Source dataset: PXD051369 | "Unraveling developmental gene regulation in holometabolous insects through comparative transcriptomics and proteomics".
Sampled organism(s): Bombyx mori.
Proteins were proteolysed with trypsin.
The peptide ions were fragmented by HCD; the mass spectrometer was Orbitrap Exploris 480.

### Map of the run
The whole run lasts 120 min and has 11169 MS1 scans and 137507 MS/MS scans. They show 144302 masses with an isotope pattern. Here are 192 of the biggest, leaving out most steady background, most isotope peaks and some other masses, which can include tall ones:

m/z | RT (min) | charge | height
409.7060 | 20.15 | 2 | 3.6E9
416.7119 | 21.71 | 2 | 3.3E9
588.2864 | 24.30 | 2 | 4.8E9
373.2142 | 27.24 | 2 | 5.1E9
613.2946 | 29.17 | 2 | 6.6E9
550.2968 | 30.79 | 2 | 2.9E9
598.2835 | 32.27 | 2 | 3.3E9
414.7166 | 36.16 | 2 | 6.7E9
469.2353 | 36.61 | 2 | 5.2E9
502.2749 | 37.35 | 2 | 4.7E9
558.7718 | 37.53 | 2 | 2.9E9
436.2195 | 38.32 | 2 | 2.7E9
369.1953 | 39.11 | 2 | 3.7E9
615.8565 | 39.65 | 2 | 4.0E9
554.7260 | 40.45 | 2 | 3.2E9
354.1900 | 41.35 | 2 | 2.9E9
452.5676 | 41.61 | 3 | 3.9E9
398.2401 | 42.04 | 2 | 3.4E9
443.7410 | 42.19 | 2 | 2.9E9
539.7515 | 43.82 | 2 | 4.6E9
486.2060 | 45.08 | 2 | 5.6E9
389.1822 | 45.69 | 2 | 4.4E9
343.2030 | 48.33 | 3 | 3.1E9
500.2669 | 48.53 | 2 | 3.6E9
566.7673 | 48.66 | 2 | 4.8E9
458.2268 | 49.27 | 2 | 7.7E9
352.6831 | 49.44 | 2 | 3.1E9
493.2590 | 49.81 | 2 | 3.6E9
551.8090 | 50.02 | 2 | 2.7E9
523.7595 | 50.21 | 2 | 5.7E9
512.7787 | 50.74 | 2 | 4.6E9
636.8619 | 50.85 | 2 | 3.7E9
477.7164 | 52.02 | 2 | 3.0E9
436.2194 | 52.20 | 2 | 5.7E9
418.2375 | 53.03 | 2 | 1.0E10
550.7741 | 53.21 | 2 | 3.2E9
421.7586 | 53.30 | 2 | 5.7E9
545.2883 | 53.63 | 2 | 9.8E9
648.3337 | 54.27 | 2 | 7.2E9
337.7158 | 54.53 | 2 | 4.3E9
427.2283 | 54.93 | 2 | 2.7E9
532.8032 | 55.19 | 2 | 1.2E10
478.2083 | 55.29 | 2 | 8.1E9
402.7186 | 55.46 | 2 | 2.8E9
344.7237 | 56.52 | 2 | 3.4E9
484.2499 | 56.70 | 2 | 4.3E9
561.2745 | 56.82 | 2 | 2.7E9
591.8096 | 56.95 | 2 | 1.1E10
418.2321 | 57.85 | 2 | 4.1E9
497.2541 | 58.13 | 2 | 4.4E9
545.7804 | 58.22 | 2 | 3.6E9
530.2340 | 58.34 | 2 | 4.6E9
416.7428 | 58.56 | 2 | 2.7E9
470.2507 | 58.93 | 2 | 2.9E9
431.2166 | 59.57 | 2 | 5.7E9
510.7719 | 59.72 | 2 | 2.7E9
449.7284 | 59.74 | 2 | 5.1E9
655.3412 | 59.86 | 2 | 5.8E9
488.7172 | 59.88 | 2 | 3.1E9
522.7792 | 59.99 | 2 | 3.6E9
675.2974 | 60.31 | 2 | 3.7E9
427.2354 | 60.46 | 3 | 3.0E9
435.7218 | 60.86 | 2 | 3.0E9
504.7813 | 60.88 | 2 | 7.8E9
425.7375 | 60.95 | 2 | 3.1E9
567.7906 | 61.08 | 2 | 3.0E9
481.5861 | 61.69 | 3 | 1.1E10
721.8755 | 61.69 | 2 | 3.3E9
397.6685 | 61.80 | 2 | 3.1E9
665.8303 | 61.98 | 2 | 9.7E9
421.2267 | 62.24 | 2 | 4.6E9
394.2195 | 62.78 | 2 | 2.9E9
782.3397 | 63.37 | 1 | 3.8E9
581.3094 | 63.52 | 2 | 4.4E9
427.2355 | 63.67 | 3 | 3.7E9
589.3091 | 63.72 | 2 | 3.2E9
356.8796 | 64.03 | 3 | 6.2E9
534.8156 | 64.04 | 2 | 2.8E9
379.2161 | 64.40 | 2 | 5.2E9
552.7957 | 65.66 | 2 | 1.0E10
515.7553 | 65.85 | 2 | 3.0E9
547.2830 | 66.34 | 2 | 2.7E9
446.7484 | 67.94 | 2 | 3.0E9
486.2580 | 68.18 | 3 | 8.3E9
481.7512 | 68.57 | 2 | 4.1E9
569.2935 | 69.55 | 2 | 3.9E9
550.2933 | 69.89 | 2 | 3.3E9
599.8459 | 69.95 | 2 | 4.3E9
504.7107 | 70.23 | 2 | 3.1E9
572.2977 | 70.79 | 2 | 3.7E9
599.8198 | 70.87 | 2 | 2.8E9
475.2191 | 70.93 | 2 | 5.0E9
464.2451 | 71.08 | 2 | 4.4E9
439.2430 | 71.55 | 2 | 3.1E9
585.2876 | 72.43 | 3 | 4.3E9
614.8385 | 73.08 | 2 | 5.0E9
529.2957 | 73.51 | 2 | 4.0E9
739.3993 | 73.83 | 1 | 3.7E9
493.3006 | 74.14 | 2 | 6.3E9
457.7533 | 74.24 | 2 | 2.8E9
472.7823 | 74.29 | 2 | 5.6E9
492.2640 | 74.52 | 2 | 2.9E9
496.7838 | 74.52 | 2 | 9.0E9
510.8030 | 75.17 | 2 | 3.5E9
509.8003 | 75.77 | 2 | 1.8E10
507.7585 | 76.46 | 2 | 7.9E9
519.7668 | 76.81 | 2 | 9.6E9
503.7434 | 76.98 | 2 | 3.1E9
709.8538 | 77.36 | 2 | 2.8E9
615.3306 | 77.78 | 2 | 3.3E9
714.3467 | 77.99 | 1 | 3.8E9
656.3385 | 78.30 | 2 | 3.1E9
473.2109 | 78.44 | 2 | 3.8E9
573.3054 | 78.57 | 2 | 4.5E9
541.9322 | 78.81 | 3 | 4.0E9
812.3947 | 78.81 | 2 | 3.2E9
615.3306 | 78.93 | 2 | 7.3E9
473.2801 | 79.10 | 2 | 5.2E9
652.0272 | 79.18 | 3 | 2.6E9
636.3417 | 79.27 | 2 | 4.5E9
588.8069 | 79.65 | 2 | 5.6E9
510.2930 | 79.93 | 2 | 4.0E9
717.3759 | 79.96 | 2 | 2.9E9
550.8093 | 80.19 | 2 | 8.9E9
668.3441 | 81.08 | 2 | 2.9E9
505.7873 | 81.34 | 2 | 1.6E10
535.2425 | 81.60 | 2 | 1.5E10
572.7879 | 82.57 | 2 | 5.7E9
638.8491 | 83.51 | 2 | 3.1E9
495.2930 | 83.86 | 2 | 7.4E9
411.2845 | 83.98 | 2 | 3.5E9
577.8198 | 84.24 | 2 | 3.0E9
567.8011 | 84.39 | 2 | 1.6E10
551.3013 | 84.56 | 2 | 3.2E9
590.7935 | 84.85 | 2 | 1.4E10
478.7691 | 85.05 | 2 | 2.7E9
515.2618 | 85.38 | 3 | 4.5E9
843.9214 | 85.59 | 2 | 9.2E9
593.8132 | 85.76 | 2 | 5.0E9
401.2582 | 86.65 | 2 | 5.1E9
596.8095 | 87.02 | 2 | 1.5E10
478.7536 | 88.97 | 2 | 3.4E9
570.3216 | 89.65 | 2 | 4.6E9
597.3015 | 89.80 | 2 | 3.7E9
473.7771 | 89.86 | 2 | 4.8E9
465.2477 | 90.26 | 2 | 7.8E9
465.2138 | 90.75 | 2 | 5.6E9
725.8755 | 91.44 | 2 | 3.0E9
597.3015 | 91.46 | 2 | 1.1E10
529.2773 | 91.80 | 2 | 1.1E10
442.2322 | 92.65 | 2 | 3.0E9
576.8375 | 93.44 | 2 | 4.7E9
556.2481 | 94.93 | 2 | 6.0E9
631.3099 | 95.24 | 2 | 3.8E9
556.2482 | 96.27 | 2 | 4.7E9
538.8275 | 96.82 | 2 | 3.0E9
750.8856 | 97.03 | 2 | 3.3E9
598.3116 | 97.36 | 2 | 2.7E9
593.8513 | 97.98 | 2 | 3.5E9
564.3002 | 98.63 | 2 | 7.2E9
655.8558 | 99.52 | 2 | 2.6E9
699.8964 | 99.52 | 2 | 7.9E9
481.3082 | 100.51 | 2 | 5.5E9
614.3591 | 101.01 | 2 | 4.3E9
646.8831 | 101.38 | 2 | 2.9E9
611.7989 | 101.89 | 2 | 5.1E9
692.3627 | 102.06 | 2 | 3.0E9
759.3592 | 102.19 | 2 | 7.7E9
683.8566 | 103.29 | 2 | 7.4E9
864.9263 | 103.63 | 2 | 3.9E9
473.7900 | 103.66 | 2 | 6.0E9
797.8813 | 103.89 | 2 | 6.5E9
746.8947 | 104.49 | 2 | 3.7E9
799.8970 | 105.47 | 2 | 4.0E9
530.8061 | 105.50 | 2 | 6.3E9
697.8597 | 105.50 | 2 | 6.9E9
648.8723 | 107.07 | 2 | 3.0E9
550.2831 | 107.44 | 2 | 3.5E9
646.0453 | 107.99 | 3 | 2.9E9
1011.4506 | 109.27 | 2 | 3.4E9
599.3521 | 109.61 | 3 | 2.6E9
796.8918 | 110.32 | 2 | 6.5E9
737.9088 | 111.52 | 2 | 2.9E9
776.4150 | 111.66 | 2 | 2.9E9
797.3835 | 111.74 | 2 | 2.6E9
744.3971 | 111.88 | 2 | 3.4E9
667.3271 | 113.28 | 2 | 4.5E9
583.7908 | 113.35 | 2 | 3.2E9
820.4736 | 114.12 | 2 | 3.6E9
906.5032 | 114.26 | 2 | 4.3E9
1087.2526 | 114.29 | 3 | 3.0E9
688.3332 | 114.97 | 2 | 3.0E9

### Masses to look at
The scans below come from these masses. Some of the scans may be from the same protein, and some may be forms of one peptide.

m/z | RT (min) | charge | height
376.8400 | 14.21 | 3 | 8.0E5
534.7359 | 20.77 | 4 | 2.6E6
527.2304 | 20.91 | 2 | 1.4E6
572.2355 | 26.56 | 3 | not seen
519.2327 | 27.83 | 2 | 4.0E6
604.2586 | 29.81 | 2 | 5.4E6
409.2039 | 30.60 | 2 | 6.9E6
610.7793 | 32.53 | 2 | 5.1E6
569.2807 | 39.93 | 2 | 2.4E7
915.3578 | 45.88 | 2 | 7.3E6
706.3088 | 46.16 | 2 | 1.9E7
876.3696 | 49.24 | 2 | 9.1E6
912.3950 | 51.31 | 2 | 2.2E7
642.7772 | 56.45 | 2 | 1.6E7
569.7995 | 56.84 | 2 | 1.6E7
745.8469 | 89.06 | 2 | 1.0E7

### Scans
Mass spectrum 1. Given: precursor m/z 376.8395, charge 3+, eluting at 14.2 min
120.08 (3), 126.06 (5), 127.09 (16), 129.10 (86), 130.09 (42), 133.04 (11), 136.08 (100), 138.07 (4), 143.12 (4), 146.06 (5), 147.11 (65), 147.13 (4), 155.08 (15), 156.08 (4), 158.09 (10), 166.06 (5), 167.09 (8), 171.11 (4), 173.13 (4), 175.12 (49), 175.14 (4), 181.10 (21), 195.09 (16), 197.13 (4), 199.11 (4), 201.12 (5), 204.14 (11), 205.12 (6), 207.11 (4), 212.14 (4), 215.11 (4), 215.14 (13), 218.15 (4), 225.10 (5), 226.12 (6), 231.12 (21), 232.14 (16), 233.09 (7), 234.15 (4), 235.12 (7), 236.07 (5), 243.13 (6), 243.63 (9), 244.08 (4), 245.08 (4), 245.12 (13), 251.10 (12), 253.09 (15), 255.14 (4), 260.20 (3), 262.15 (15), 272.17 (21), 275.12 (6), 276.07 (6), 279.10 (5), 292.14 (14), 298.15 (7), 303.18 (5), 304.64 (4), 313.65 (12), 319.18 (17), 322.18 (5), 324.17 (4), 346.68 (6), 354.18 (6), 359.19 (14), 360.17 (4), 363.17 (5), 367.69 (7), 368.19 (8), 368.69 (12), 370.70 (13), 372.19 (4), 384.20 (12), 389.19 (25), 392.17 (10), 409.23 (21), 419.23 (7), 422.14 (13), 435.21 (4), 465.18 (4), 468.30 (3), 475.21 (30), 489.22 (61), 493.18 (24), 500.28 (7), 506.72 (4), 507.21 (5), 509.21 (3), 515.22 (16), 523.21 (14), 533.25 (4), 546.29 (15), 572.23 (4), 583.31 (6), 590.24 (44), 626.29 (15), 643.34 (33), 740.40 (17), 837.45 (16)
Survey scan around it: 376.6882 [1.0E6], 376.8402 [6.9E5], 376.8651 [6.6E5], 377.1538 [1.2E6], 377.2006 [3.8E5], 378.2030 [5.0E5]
Proposed sequence: VC(cam)DKHPC(cam)GR (99%)
Matched peaks:
133.04 → immonium C(cam)
158.09 → y1-NH3
175.12 → y1
215.11 → y2-NH3
232.14 → y2
245.12 → y4++
313.65 → y5++
360.17 → b6-H2O++
435.21 → y7++
489.22 → y4
515.22 → y8++
626.29 → y5
Apparently also in the isolation window: HGPPPPHHPR [z=3] - y2 272.17, b3 292.14, b4 389.19, y3 409.23, y4 546.29, y5 643.34, y6 740.40, y7 837.45

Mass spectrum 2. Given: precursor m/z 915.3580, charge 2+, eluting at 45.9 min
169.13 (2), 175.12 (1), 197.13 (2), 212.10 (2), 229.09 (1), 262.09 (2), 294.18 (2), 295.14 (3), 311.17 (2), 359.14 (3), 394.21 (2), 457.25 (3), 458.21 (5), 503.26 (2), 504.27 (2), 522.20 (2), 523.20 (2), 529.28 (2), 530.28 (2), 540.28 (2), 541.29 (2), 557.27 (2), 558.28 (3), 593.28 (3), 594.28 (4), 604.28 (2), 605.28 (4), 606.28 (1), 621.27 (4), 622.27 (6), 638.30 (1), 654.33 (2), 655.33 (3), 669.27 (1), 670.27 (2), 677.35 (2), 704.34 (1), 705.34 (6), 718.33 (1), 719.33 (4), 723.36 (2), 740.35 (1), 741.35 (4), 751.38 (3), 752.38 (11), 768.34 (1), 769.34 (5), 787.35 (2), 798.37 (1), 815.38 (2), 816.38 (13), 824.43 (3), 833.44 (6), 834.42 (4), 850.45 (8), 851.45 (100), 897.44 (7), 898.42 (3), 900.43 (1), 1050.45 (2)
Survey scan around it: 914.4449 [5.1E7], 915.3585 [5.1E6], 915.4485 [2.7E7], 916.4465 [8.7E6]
Proposed sequence: NNEDC(cam)FSEEAC(cam)VNNK (60%); else something else (40%)
Matched peaks:
229.09 → b2
457.25 → y4-NH3
670.27 → y11-H2O++
705.34 → y6
816.38 → y7-H2O
1050.45 → y9

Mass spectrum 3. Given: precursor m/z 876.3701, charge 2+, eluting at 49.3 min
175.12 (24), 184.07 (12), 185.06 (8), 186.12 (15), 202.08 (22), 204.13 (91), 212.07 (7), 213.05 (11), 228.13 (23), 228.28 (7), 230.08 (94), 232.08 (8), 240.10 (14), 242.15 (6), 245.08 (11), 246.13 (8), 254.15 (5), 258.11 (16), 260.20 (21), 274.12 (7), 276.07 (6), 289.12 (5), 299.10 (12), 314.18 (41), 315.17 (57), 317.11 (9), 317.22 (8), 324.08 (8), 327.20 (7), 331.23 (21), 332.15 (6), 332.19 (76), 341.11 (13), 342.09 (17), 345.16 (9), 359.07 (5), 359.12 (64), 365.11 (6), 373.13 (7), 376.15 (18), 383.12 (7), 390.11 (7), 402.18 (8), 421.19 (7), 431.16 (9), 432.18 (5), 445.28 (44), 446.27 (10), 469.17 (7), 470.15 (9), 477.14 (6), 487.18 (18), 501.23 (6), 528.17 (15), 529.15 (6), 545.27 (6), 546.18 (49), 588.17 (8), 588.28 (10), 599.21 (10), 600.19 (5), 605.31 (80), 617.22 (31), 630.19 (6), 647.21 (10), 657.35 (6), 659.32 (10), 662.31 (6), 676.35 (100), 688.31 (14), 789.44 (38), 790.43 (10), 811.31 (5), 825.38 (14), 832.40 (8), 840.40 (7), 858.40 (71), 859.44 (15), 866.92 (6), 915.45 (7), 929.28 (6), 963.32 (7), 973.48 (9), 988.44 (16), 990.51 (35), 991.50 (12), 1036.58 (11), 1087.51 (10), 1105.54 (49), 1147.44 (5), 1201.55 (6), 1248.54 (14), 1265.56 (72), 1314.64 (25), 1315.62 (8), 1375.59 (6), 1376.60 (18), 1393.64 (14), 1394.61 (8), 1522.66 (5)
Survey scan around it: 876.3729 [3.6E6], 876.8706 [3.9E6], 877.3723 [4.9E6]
Proposed sequence: NDEQC(cam)DNSLAC(cam)IQGK (99%)
Matched peaks:
186.12 → y2-H2O
202.08 → a2
204.13 → y2
212.07 → b2-H2O
213.05 → b2-NH3
230.08 → b2
232.08 → internal AC(cam)
240.10 → internal EQ-H2O
242.15 → internal IQ
245.08 → internal DE
246.13 → internal C(cam)I-CO
258.11 → internal EQ
274.12 → internal C(cam)I
276.07 → internal C(cam)D
299.10 → internal DNS-H2O
314.18 → y3-H2O
315.17 → y3-NH3
317.11 → internal DNS
332.19 → y3
341.11 → b3-H2O
342.09 → b3-NH3
345.16 → internal LAC(cam)
359.12 → b3
373.13 → internal DEQ
390.11 → internal C(cam)DN
402.18 → internal C(cam)IQ
445.28 → y4
469.17 → b4-H2O
470.15 → b4-NH3
477.14 → internal C(cam)DNS
487.18 → b4
588.28 → y5-NH3
605.31 → y5
630.19 → b5-NH3
647.21 → b5
659.32 → y6-NH3
676.35 → y6
688.31 → y12-H2O++
789.44 → y7
859.44 → y8-NH3
963.32 → b8
973.48 → y9-NH3
990.51 → y9
1105.54 → y10
1147.44 → b10
1248.54 → y11-NH3
1265.56 → y11
1376.60 → y12-NH3
1393.64 → y12
1522.66 → y13

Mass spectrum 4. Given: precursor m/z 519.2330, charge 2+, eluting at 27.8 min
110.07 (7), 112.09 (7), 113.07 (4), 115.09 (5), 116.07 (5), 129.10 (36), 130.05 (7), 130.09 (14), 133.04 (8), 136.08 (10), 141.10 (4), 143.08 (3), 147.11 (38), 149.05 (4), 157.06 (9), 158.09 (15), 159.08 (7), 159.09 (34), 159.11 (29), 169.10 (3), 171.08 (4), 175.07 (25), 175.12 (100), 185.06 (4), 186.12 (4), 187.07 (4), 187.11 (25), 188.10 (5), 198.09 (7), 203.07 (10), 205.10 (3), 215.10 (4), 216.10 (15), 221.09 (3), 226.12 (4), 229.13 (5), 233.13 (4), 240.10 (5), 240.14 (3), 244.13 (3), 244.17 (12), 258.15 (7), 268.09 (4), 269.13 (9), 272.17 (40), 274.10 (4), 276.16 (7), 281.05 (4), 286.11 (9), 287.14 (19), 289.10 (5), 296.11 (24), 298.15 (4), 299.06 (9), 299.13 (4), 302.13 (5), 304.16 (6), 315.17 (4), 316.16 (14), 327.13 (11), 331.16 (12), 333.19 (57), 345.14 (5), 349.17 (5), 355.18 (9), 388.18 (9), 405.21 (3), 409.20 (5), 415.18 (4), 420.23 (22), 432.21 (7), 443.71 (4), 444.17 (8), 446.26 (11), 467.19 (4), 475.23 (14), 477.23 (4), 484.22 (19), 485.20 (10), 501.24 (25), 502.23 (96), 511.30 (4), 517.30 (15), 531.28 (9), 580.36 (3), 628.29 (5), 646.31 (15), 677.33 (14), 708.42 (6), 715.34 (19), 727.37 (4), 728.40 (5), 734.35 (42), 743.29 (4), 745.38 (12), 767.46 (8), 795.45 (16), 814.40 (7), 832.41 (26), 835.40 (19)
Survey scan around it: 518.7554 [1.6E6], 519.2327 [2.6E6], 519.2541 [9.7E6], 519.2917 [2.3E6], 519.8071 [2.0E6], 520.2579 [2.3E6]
Proposed sequence: DSTGC(cam)AIGEK (98%)
Matched peaks:
129.10 → y1-H2O
130.09 → y1-NH3
133.04 → immonium C(cam)
147.11 → y1
175.07 → a2
185.06 → b2-H2O
203.07 → b2
258.15 → y2-H2O
276.16 → y2
286.11 → b3-H2O
409.20 → y8-H2O++
446.26 → y4
517.30 → y5
677.33 → y6
734.35 → y7
835.40 → y8

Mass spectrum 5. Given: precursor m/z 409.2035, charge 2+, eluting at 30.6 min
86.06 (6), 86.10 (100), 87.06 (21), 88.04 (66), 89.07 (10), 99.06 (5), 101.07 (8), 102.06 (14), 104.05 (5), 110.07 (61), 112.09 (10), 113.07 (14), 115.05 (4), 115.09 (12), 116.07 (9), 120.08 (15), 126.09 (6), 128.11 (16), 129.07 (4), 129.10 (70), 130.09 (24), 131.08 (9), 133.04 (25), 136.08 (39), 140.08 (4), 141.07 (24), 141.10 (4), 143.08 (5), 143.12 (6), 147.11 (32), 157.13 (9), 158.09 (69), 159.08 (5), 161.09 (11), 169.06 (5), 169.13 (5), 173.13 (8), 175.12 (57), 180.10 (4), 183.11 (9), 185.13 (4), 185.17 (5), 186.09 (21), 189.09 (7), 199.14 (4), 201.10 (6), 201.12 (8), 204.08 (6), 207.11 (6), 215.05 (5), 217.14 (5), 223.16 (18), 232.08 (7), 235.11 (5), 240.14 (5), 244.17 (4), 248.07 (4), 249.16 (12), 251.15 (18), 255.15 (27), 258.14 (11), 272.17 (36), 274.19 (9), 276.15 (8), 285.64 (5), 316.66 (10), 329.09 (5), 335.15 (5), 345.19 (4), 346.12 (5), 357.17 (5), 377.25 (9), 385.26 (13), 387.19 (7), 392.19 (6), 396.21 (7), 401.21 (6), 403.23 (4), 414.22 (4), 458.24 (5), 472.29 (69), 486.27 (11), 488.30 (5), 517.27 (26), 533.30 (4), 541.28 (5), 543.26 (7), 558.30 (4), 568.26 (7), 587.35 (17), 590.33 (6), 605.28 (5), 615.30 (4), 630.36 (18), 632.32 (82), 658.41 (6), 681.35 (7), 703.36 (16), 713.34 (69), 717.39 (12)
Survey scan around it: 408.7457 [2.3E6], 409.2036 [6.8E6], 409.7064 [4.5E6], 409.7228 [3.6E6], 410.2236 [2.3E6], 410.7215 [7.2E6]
Proposed sequence: NAC(cam)SLPR (99%)
Matched peaks:
86.10 → immonium L/I
87.06 → a1
112.09 → immonium R-NH3
133.04 → immonium C(cam)
158.09 → a2
169.06 → b2-NH3
175.12 → y1
186.09 → b2
255.15 → y2-NH3
272.17 → y2
329.09 → b3-NH3
346.12 → b3
385.26 → y3
472.29 → y4
615.30 → y5-NH3
632.32 → y5
703.36 → y6

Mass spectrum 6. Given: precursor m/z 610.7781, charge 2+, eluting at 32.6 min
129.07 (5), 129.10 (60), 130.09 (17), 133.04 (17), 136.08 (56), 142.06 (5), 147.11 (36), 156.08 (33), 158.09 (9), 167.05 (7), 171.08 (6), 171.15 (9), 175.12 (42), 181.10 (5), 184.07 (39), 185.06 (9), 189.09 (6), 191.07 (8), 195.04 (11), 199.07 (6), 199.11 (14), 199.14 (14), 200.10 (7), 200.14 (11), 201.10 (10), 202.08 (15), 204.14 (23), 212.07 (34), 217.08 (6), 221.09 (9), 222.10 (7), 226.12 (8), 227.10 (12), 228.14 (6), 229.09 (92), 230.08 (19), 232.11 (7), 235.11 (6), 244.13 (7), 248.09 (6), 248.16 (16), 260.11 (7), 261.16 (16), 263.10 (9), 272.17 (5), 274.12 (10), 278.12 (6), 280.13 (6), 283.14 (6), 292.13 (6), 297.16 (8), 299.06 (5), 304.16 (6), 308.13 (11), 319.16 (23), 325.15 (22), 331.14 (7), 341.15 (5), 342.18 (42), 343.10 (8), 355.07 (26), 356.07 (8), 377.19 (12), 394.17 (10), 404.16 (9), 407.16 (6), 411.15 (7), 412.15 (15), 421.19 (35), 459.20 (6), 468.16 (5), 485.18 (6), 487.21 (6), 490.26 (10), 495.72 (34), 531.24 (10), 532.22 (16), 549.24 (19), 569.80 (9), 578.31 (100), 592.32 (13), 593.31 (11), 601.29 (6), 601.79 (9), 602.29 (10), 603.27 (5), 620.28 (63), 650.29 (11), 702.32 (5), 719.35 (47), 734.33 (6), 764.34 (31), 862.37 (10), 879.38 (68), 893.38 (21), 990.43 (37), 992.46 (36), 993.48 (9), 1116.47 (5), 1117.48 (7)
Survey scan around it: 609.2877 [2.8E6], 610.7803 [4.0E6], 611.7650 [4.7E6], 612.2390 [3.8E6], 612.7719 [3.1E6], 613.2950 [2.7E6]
Proposed sequence: NNLC(cam)VAQC(cam)NK (99%)
Matched peaks:
129.10 → y1-H2O
130.09 → y1-NH3
133.04 → immonium C(cam)
147.11 → y1
201.10 → a2
212.07 → b2-NH3
229.09 → b2
244.13 → y2-NH3
261.16 → y2
325.15 → b3-NH3
331.14 → internal C(cam)VA
342.18 → b3
404.16 → y3-NH3
421.19 → y3
459.20 → internal C(cam)VAQ
485.18 → b4-NH3
531.24 → y4-H2O
532.22 → y4-NH3
549.24 → y4
620.28 → y5
702.32 → y6-NH3
719.35 → y6
879.38 → y7
992.46 → y8

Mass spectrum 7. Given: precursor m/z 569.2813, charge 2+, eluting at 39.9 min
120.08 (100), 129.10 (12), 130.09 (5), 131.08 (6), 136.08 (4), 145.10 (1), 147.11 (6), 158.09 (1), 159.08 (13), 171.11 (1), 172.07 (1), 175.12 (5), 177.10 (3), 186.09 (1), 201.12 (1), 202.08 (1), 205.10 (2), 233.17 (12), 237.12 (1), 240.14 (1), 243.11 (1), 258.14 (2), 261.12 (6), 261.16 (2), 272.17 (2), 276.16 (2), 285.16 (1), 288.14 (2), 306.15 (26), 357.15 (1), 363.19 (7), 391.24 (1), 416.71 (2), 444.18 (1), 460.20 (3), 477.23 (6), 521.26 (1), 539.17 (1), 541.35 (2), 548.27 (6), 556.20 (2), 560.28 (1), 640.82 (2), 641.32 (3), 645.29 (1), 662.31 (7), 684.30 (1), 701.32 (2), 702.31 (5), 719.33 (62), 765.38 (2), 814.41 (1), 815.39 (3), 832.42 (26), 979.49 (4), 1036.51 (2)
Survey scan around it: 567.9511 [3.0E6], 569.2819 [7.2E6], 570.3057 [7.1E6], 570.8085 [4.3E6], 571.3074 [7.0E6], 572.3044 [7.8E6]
Proposed sequence: TGFIGNANSEK (99%)
Matched peaks:
120.08 → immonium F
129.10 → y1-H2O
130.09 → y1-NH3
131.08 → a2
147.11 → y1
158.09 → internal NA-CO
159.08 → b2
171.11 → internal IG
172.07 → internal GN
177.10 → internal GF-CO
186.09 → internal NA
202.08 → internal NS
205.10 → internal GF
233.17 → internal FI-CO
243.11 → internal GNA
258.14 → y2-H2O
261.16 → internal FI
276.16 → y2
285.16 → internal IGN
288.14 → b3-H2O
306.15 → b3
357.15 → internal GNAN
363.19 → y3
416.71 → y8++
460.20 → y4-NH3
477.23 → y4
548.27 → y5
560.28 → parent-H2O++
645.29 → y6-NH3
662.31 → y6
701.32 → y7-H2O
702.31 → y7-NH3
719.33 → y7
814.41 → y8-H2O
815.39 → y8-NH3
832.42 → y8
979.49 → y9
1036.51 → y10

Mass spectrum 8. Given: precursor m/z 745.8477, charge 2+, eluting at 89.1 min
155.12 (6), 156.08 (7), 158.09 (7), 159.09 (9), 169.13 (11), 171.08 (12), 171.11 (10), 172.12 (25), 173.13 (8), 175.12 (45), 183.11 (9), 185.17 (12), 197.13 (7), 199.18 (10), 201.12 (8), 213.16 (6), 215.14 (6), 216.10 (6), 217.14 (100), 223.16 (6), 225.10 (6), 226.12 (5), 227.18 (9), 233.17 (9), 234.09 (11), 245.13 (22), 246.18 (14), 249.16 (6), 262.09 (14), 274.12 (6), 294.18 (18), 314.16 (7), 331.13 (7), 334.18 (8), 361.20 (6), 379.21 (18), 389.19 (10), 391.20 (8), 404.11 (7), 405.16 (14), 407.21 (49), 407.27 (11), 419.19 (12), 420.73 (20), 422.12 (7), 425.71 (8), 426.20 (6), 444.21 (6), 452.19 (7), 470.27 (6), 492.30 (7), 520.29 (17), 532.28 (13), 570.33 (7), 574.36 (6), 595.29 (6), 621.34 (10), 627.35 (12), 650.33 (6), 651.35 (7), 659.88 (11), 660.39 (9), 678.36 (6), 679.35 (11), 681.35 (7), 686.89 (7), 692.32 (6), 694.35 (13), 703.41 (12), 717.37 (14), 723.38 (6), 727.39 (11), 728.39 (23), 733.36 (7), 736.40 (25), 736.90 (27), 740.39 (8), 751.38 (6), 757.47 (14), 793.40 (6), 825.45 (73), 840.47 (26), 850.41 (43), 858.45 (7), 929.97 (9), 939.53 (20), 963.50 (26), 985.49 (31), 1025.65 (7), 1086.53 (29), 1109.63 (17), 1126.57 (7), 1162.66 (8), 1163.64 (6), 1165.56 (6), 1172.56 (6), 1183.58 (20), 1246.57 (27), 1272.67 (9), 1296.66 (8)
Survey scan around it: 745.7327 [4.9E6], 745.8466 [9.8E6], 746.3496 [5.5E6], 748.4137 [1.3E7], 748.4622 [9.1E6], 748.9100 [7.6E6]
Proposed sequence: MLC(cam)TC(cam)PTGYLFK (99%)
Matched peaks:
217.14 → a2
245.13 → b2
294.18 → y2
334.18 → internal GYL
404.11 → internal C(cam)TC(cam)-H2O
405.16 → b3
407.27 → y3
422.12 → internal C(cam)TC(cam)
532.28 → internal PTGYL
570.33 → y4
627.35 → y5
679.35 → internal PTGYLF
825.45 → y7
985.49 → y8
1086.53 → y9
1246.57 → y10

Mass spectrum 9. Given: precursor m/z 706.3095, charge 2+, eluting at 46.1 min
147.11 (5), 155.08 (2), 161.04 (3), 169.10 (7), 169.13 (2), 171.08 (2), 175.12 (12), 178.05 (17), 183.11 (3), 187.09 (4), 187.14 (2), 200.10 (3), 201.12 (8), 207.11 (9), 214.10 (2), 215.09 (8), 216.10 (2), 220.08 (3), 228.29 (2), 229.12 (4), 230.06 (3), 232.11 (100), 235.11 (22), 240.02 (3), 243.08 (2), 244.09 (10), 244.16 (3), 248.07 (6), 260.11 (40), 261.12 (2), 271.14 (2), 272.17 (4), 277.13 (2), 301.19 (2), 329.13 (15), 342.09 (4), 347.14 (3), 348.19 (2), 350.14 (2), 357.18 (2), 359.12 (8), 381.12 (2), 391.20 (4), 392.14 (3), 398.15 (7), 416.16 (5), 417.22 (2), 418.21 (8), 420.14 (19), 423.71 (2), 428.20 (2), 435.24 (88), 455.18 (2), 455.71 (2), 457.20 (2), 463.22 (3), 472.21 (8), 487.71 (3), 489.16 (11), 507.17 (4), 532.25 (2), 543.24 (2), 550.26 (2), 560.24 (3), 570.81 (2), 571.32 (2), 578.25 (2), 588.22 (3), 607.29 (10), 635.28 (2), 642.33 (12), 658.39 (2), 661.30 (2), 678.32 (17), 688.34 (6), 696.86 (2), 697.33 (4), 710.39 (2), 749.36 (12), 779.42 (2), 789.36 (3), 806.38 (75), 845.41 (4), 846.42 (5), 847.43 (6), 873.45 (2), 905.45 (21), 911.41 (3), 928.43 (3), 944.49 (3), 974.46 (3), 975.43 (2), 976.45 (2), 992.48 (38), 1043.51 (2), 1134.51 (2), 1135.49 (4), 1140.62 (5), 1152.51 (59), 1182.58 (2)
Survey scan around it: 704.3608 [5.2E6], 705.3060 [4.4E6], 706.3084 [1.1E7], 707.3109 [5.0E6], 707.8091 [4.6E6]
Proposed sequence: C(cam)VC(cam)SVGAAGDPYR (99%)
Matched peaks:
175.12 → y1
200.10 → internal GAA
220.08 → internal C(cam)S-CO
230.06 → internal C(cam)S-H2O
232.11 → a2
244.09 → internal AGD
248.07 → internal C(cam)S
260.11 → b2
329.13 → internal VC(cam)S-H2O
347.14 → internal VC(cam)S
392.14 → a3
417.22 → y3-H2O
418.21 → y3-NH3
420.14 → b3
435.24 → y3
489.16 → b4-H2O
507.17 → b4
532.25 → y4-H2O
550.26 → y4
588.22 → b5-H2O
607.29 → y5
661.30 → y6-NH3
678.32 → y6
749.36 → y7
789.36 → y8-NH3
806.38 → y8
905.45 → y9
992.48 → y10
1134.51 → y11-H2O
1135.49 → y11-NH3
1152.51 → y11

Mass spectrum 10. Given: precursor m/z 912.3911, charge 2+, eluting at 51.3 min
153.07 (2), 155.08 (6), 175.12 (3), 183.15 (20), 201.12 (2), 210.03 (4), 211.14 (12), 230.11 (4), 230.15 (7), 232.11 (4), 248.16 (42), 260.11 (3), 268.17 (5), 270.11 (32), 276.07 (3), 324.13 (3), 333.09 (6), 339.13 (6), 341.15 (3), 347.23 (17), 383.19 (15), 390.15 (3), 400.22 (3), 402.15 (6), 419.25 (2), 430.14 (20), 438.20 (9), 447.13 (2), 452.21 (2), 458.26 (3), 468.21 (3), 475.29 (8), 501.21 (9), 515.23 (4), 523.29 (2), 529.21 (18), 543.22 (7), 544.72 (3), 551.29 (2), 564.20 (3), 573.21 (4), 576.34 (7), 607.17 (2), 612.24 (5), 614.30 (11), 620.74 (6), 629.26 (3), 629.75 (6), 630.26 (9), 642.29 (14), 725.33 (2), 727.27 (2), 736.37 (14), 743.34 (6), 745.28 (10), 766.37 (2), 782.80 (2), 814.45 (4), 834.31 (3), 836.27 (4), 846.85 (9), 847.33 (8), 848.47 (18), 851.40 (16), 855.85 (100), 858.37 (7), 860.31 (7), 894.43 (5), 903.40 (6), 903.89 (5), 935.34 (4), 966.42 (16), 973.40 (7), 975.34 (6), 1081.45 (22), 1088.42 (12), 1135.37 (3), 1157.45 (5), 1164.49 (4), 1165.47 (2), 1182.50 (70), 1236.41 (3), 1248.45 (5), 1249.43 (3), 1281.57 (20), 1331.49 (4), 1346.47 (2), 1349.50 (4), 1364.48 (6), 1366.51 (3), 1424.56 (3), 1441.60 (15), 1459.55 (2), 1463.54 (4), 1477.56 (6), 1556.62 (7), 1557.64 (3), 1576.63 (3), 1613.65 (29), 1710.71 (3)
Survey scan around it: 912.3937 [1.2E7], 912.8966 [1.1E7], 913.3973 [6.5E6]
Proposed sequence: LPGDC(cam)VTDDDC(cam)TQVTK (99%)
Matched peaks:
155.08 → internal PG
183.15 → a2
201.12 → internal VT
211.14 → b2
230.11 → internal TQ
230.15 → y2-H2O
232.11 → internal C(cam)V-CO
248.16 → y2
260.11 → internal C(cam)V
268.17 → b3
270.11 → internal PGD
276.07 → internal DC(cam)
333.09 → internal GDC(cam)
347.23 → y3
383.19 → b4
390.15 → internal C(cam)TQ
430.14 → internal PGDC(cam)
447.13 → internal TDDD
458.26 → y4-NH3
475.29 → y4
515.23 → a5
529.21 → internal PGDC(cam)V
543.22 → b5
576.34 → y5
614.30 → a6
630.26 → internal PGDC(cam)VT
642.29 → b6
725.33 → b7-H2O
736.37 → y6
743.34 → b7
846.85 → y15-H2O++
851.40 → y7
855.85 → y15++
858.37 → b8
903.40 → parent-H2O++
903.89 → parent-NH3++
966.42 → y8
973.40 → b9
1081.45 → y9
1088.42 → b10
1164.49 → y10-H2O
1165.47 → y10-NH3
1182.50 → y10
1248.45 → b11
1281.57 → y11
1331.49 → b12-H2O
1349.50 → b12
1424.56 → y12-NH3
1441.60 → y12
1459.55 → b13-H2O
1477.56 → b13
1556.62 → y13
1576.63 → b14
1613.65 → y14
1710.71 → y15

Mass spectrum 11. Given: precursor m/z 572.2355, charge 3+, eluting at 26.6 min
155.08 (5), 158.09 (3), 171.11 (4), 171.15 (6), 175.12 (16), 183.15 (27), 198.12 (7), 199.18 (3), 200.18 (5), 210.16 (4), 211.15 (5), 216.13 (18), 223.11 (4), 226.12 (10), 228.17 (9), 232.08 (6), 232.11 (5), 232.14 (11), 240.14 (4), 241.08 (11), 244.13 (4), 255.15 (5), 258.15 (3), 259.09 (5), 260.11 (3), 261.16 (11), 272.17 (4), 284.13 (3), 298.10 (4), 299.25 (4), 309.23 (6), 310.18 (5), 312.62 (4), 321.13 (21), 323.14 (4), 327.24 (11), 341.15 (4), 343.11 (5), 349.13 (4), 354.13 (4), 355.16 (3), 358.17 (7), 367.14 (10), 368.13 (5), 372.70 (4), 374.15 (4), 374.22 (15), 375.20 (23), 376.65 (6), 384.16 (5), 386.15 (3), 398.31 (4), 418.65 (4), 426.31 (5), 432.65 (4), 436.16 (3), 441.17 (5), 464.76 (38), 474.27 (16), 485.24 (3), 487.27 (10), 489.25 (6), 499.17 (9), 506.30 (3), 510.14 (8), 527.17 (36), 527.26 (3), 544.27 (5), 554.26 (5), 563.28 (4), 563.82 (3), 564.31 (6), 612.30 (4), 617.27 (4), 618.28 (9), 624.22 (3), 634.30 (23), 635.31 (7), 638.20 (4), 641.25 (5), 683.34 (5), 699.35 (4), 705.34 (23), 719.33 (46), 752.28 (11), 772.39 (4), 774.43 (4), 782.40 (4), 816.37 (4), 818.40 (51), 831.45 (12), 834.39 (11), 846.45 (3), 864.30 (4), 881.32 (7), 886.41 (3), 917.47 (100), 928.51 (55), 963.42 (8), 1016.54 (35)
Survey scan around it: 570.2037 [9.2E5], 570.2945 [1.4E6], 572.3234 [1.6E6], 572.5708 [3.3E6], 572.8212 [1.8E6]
Proposed sequence: DNHC(cam)PQEEAC(cam)VNNK (99%)
Matched peaks:
244.13 → y2-NH3
261.16 → y2
312.62 → b5++
349.13 → b3-H2O
355.16 → internal PQE
358.17 → y3-NH3
367.14 → b3
368.13 → b6-NH3++
374.15 → internal C(cam)VN
375.20 → y3
376.65 → b6++
386.15 → internal C(cam)PQ
432.65 → b7-NH3++
441.17 → b7++
474.27 → y4
499.17 → a4
510.14 → b4-NH3
527.17 → b4
617.27 → y5-NH3
624.22 → b5
634.30 → y5
705.34 → y6
752.28 → b6
816.37 → y7-H2O
834.39 → y7
864.30 → b7-NH3
881.32 → b7
963.42 → y8

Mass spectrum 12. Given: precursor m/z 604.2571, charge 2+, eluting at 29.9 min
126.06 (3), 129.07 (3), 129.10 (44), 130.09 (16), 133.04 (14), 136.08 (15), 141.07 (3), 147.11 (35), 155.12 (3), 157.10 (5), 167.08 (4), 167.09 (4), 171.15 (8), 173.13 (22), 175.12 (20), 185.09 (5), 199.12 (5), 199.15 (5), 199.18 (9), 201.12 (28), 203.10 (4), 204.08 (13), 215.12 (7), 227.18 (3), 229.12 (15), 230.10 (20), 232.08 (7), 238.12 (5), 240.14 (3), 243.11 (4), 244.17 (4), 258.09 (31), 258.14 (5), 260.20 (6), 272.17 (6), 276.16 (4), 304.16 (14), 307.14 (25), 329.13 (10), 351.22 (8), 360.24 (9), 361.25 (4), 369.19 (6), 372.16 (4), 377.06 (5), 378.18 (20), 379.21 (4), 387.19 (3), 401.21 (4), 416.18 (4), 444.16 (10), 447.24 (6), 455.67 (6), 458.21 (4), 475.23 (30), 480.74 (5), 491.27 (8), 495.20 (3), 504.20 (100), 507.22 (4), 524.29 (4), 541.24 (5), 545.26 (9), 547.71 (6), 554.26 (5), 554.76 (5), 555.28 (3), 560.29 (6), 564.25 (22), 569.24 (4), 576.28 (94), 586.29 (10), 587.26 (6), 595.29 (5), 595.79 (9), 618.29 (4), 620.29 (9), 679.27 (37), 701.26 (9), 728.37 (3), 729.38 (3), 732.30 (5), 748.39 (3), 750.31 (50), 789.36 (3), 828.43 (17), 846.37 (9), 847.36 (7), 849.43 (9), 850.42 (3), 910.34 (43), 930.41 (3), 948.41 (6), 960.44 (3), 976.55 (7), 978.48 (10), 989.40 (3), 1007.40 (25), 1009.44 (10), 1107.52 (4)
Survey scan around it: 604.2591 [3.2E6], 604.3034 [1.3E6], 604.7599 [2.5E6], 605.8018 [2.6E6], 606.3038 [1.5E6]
Proposed sequence: LSPC(cam)AN(deam)GAEC(cam)K (98%)
Matched peaks:
129.10 → y1-H2O
130.09 → y1-NH3
133.04 → immonium C(cam)
147.11 → y1
173.13 → a2
201.12 → b2
307.14 → y2
329.13 → internal PC(cam)A
444.16 → internal PC(cam)AN(deam)
455.67 → y8++
458.21 → b4
495.20 → y9-H2O++
504.20 → y9++
507.22 → y4
547.71 → y10++
564.25 → y5
679.27 → y6
732.30 → y7-H2O
750.31 → y7
910.34 → y8
1007.40 → y9

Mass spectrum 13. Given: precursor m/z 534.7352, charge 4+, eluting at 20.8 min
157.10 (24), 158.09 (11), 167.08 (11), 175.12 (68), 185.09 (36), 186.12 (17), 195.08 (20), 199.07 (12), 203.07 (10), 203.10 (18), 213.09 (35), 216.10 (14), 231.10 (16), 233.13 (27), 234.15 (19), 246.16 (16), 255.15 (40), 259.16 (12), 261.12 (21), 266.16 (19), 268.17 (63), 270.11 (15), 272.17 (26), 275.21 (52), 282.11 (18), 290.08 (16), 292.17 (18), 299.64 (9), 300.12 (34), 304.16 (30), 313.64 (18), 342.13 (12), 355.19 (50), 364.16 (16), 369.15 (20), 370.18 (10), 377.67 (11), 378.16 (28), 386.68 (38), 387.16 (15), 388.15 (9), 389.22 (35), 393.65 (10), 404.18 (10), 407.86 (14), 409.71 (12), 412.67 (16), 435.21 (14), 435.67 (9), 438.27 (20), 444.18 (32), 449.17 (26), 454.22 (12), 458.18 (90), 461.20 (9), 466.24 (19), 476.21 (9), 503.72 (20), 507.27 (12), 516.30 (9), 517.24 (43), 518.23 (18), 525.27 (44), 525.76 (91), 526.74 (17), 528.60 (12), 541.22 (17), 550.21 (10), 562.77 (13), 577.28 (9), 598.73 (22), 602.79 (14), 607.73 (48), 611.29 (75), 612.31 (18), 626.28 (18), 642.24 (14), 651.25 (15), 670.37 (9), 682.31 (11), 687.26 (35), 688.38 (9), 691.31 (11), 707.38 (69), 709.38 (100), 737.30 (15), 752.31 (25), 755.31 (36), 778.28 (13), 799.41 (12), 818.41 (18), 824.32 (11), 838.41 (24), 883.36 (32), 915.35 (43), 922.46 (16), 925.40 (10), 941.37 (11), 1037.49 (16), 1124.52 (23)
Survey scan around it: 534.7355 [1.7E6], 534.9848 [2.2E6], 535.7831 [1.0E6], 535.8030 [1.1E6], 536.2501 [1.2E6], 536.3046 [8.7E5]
Proposed sequence: HKAEC(cam)EC(cam)PSDSQGDPYKK (99%)
Matched peaks:
266.16 → b2
268.17 → y4++
270.11 → internal GDP
275.21 → y2
313.64 → b5++
369.15 → b6-H2O++
378.16 → b6++
388.15 → internal DSQG
389.22 → internal PYK
407.86 → y11+++
409.71 → y7-NH3++
438.27 → y3
449.17 → b7-H2O++
458.18 → b7++
461.20 → y12+++
466.24 → b4
541.22 → b9-H2O++
550.21 → b9++
562.77 → y10++
598.73 → b10-H2O++
602.79 → y11-NH3++
607.73 → b10++
611.29 → y11++
626.28 → b5
642.24 → b11-H2O++
651.25 → b11++
682.31 → y12-H2O++
691.31 → y12++
707.38 → y6
737.30 → b6-H2O
755.31 → b6
818.41 → y7-NH3
915.35 → b7
922.46 → y8
1037.49 → y9
1124.52 → y10

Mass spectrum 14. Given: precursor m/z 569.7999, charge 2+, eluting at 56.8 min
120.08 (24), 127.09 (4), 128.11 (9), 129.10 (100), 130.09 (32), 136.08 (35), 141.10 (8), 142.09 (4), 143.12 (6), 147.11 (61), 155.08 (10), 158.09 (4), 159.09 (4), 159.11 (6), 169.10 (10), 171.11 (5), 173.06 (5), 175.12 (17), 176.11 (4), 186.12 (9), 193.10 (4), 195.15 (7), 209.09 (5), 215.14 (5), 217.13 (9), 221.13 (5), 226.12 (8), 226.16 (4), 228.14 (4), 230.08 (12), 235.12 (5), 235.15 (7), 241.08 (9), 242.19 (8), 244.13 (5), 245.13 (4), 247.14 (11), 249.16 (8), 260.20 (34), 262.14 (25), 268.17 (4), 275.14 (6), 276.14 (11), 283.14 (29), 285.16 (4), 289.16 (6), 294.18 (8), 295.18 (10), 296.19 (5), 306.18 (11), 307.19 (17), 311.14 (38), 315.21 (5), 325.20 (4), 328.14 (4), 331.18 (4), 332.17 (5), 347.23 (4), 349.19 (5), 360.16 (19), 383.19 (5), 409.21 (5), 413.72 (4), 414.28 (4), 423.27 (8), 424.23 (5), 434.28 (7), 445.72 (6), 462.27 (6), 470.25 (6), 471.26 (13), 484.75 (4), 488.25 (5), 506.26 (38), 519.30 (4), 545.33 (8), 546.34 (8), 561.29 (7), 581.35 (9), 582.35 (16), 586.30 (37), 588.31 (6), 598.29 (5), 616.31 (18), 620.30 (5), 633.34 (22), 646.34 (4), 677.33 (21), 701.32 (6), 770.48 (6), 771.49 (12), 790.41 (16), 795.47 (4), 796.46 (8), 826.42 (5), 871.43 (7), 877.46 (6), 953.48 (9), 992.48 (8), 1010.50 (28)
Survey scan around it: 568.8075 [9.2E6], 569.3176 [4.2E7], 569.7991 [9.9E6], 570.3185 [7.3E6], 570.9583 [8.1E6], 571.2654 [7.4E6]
Proposed sequence: KGYLGNPFDK (99%)
Matched peaks:
120.08 → immonium F
129.10 → y1-H2O
130.09 → y1-NH3
136.08 → immonium Y
147.11 → y1
169.10 → b2-NH3
186.12 → b2
244.13 → y2-H2O
262.14 → y2
285.16 → internal LGN
331.18 → b3-H2O
349.19 → b3
360.16 → internal PFD
409.21 → y3
434.28 → a4
462.27 → b4
488.25 → y4-H2O
506.26 → y4
519.30 → b5
561.29 → parent-NH3++
616.31 → b6-NH3
620.30 → y5
633.34 → b6
677.33 → y6
790.41 → y7
877.46 → b8
953.48 → y8
992.48 → b9
1010.50 → y9

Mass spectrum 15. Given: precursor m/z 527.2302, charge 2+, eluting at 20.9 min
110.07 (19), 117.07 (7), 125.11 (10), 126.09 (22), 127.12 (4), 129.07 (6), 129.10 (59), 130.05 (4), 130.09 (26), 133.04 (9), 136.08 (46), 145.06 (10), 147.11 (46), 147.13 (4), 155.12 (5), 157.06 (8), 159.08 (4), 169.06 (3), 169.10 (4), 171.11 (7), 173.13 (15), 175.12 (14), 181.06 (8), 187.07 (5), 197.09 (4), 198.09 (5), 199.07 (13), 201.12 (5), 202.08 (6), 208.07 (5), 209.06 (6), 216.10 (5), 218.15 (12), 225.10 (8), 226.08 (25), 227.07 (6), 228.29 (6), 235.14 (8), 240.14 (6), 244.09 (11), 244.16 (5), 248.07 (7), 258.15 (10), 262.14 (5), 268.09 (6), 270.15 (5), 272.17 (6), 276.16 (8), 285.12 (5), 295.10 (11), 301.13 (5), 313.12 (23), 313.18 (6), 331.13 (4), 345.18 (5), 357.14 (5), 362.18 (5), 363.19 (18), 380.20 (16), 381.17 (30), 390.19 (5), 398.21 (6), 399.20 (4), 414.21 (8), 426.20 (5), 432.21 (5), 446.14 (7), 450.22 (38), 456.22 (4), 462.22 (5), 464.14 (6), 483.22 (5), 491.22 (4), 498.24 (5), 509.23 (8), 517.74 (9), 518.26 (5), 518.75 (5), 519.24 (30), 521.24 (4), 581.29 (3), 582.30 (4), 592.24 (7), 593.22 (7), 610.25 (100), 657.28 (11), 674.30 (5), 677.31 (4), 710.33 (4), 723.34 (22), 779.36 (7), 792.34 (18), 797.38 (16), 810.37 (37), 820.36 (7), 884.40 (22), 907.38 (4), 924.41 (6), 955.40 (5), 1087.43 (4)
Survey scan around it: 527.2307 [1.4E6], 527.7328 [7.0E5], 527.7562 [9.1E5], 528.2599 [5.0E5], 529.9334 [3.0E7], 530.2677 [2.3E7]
Proposed sequence: ENSIC(cam)SSEK (99%)
Matched peaks:
129.10 → y1-H2O
130.09 → y1-NH3
133.04 → immonium C(cam)
147.11 → y1
216.10 → a2
226.08 → b2-H2O
227.07 → b2-NH3
244.09 → b2
258.15 → y2-H2O
276.16 → y2
313.12 → b3-H2O
331.13 → b3
362.18 → y6++
363.19 → y3
426.20 → b4-H2O
432.21 → y4-H2O
450.22 → y4
464.14 → internal C(cam)SSE
592.24 → y5-H2O
593.22 → y5-NH3
610.25 → y5
723.34 → y6
810.37 → y7
907.38 → y8-NH3
924.41 → y8

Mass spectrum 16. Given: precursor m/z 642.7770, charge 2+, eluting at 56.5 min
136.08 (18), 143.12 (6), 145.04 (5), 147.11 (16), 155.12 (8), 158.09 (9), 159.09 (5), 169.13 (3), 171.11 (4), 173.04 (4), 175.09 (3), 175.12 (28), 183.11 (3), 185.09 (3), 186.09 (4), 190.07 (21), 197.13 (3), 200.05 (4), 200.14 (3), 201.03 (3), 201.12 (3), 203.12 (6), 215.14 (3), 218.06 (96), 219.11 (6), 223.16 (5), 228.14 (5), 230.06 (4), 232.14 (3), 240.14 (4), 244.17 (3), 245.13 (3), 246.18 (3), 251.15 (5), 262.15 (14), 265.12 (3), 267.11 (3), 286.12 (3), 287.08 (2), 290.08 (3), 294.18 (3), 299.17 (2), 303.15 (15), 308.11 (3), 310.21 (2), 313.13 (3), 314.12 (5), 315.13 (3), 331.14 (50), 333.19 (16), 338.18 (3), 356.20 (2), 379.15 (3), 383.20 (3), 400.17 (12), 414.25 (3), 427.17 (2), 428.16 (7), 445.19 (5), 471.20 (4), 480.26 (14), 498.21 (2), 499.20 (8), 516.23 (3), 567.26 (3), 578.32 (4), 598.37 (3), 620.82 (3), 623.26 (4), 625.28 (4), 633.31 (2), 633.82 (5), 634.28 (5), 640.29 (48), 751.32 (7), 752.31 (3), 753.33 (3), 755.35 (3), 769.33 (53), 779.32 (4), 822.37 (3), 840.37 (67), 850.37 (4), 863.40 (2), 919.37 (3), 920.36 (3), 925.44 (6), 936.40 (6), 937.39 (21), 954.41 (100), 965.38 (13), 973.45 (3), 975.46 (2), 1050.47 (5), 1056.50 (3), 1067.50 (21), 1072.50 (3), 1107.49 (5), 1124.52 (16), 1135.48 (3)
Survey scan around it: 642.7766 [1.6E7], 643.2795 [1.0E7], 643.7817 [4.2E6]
Proposed sequence: C(cam)GLNAEC(cam)FASR (99%)
Matched peaks:
143.12 → internal GL-CO
158.09 → y1-NH3
171.11 → internal GL
175.12 → y1
186.09 → internal NA
190.07 → a2
200.05 → b2-H2O
200.14 → internal LN-CO
218.06 → b2
219.11 → internal FA
228.14 → internal LN
245.13 → y2-NH3
262.15 → y2
290.08 → internal EC(cam)
299.17 → internal LNA
303.15 → a3
308.11 → internal C(cam)F
313.13 → b3-H2O
315.13 → internal NAE
331.14 → b3
333.19 → y3
356.20 → internal GLNA
379.15 → internal C(cam)FA
427.17 → b4-H2O
428.16 → b4-NH3
445.19 → b4
480.26 → y4
498.21 → b5-H2O
499.20 → b5-NH3
516.23 → b5
623.26 → y5-NH3
640.29 → y5
751.32 → y6-H2O
752.31 → y6-NH3
769.33 → y6
840.37 → y7
936.40 → y8-H2O
937.39 → y8-NH3
954.41 → y8
1050.47 → y9-NH3
1067.50 → y9
1107.49 → y10-NH3
1124.52 → y10

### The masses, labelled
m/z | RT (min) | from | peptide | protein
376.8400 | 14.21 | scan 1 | VC(cam)DKHPC(cam)GR | Dumpy (A0A8R2QU45)
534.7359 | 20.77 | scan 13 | HKAEC(cam)EC(cam)PSDSQGDPYKK | Dumpy (A0A8R2QU45)
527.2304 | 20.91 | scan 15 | ENSIC(cam)SSEK | Dumpy (A0A8R2QU45)
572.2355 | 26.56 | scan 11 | DNHC(cam)PQEEAC(cam)VNNK | Dumpy (A0A8R2QU45)
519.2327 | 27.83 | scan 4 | DSTGC(cam)AIGEK | Dumpy (A0A8R2QU45)
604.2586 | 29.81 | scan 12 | LSPC(cam)AN(deam)GAEC(cam)K | Dumpy (A0A8R2QU45)
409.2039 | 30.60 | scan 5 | NAC(cam)SLPR | Dumpy (A0A8R2QU45)
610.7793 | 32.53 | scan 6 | NNLC(cam)VAQC(cam)NK | Dumpy (A0A8R2QU45)
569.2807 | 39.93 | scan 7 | TGFIGNANSEK | Dumpy (A0A8R2QU45)
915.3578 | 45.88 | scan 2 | NNEDC(cam)FSEEAC(cam)VNNK (uncertain) | Dumpy (A0A8R2QU45), if the peptide is right
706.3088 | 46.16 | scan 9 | C(cam)VC(cam)SVGAAGDPYR | Dumpy (A0A8R2QU45)
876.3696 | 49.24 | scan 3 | NDEQC(cam)DNSLAC(cam)IQGK | Dumpy (A0A8R2QU45)
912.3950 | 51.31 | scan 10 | LPGDC(cam)VTDDDC(cam)TQVTK | Dumpy (A0A8R2QU45)
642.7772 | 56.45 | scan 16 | C(cam)GLNAEC(cam)FASR | Dumpy (A0A8R2QU45)
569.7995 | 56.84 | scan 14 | KGYLGNPFDK | Dumpy (A0A8R2QU45)
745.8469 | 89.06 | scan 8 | MLC(cam)TC(cam)PTGYLFK | Dumpy (A0A8R2QU45)

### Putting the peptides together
- Scans 1, 3, 4, 5, 6, 7, 8, 9, 10, 11, 12, 13, 14, 15 and 16: 15 peptides of Dumpy (692894, A0A8R2QU45). These scans cover residues 1899-1908, 2015-2024, 2111-2123, 2134-2148, 2177-2186, 2235-2246, 2293-2308, 2335-2352, 2361-2374, 2377-2383, 2510-2518, 2579-2587, 2614-2624, 2683-2693 and 2702-2712 of its 20696 residues. Scan 2 may belong here too.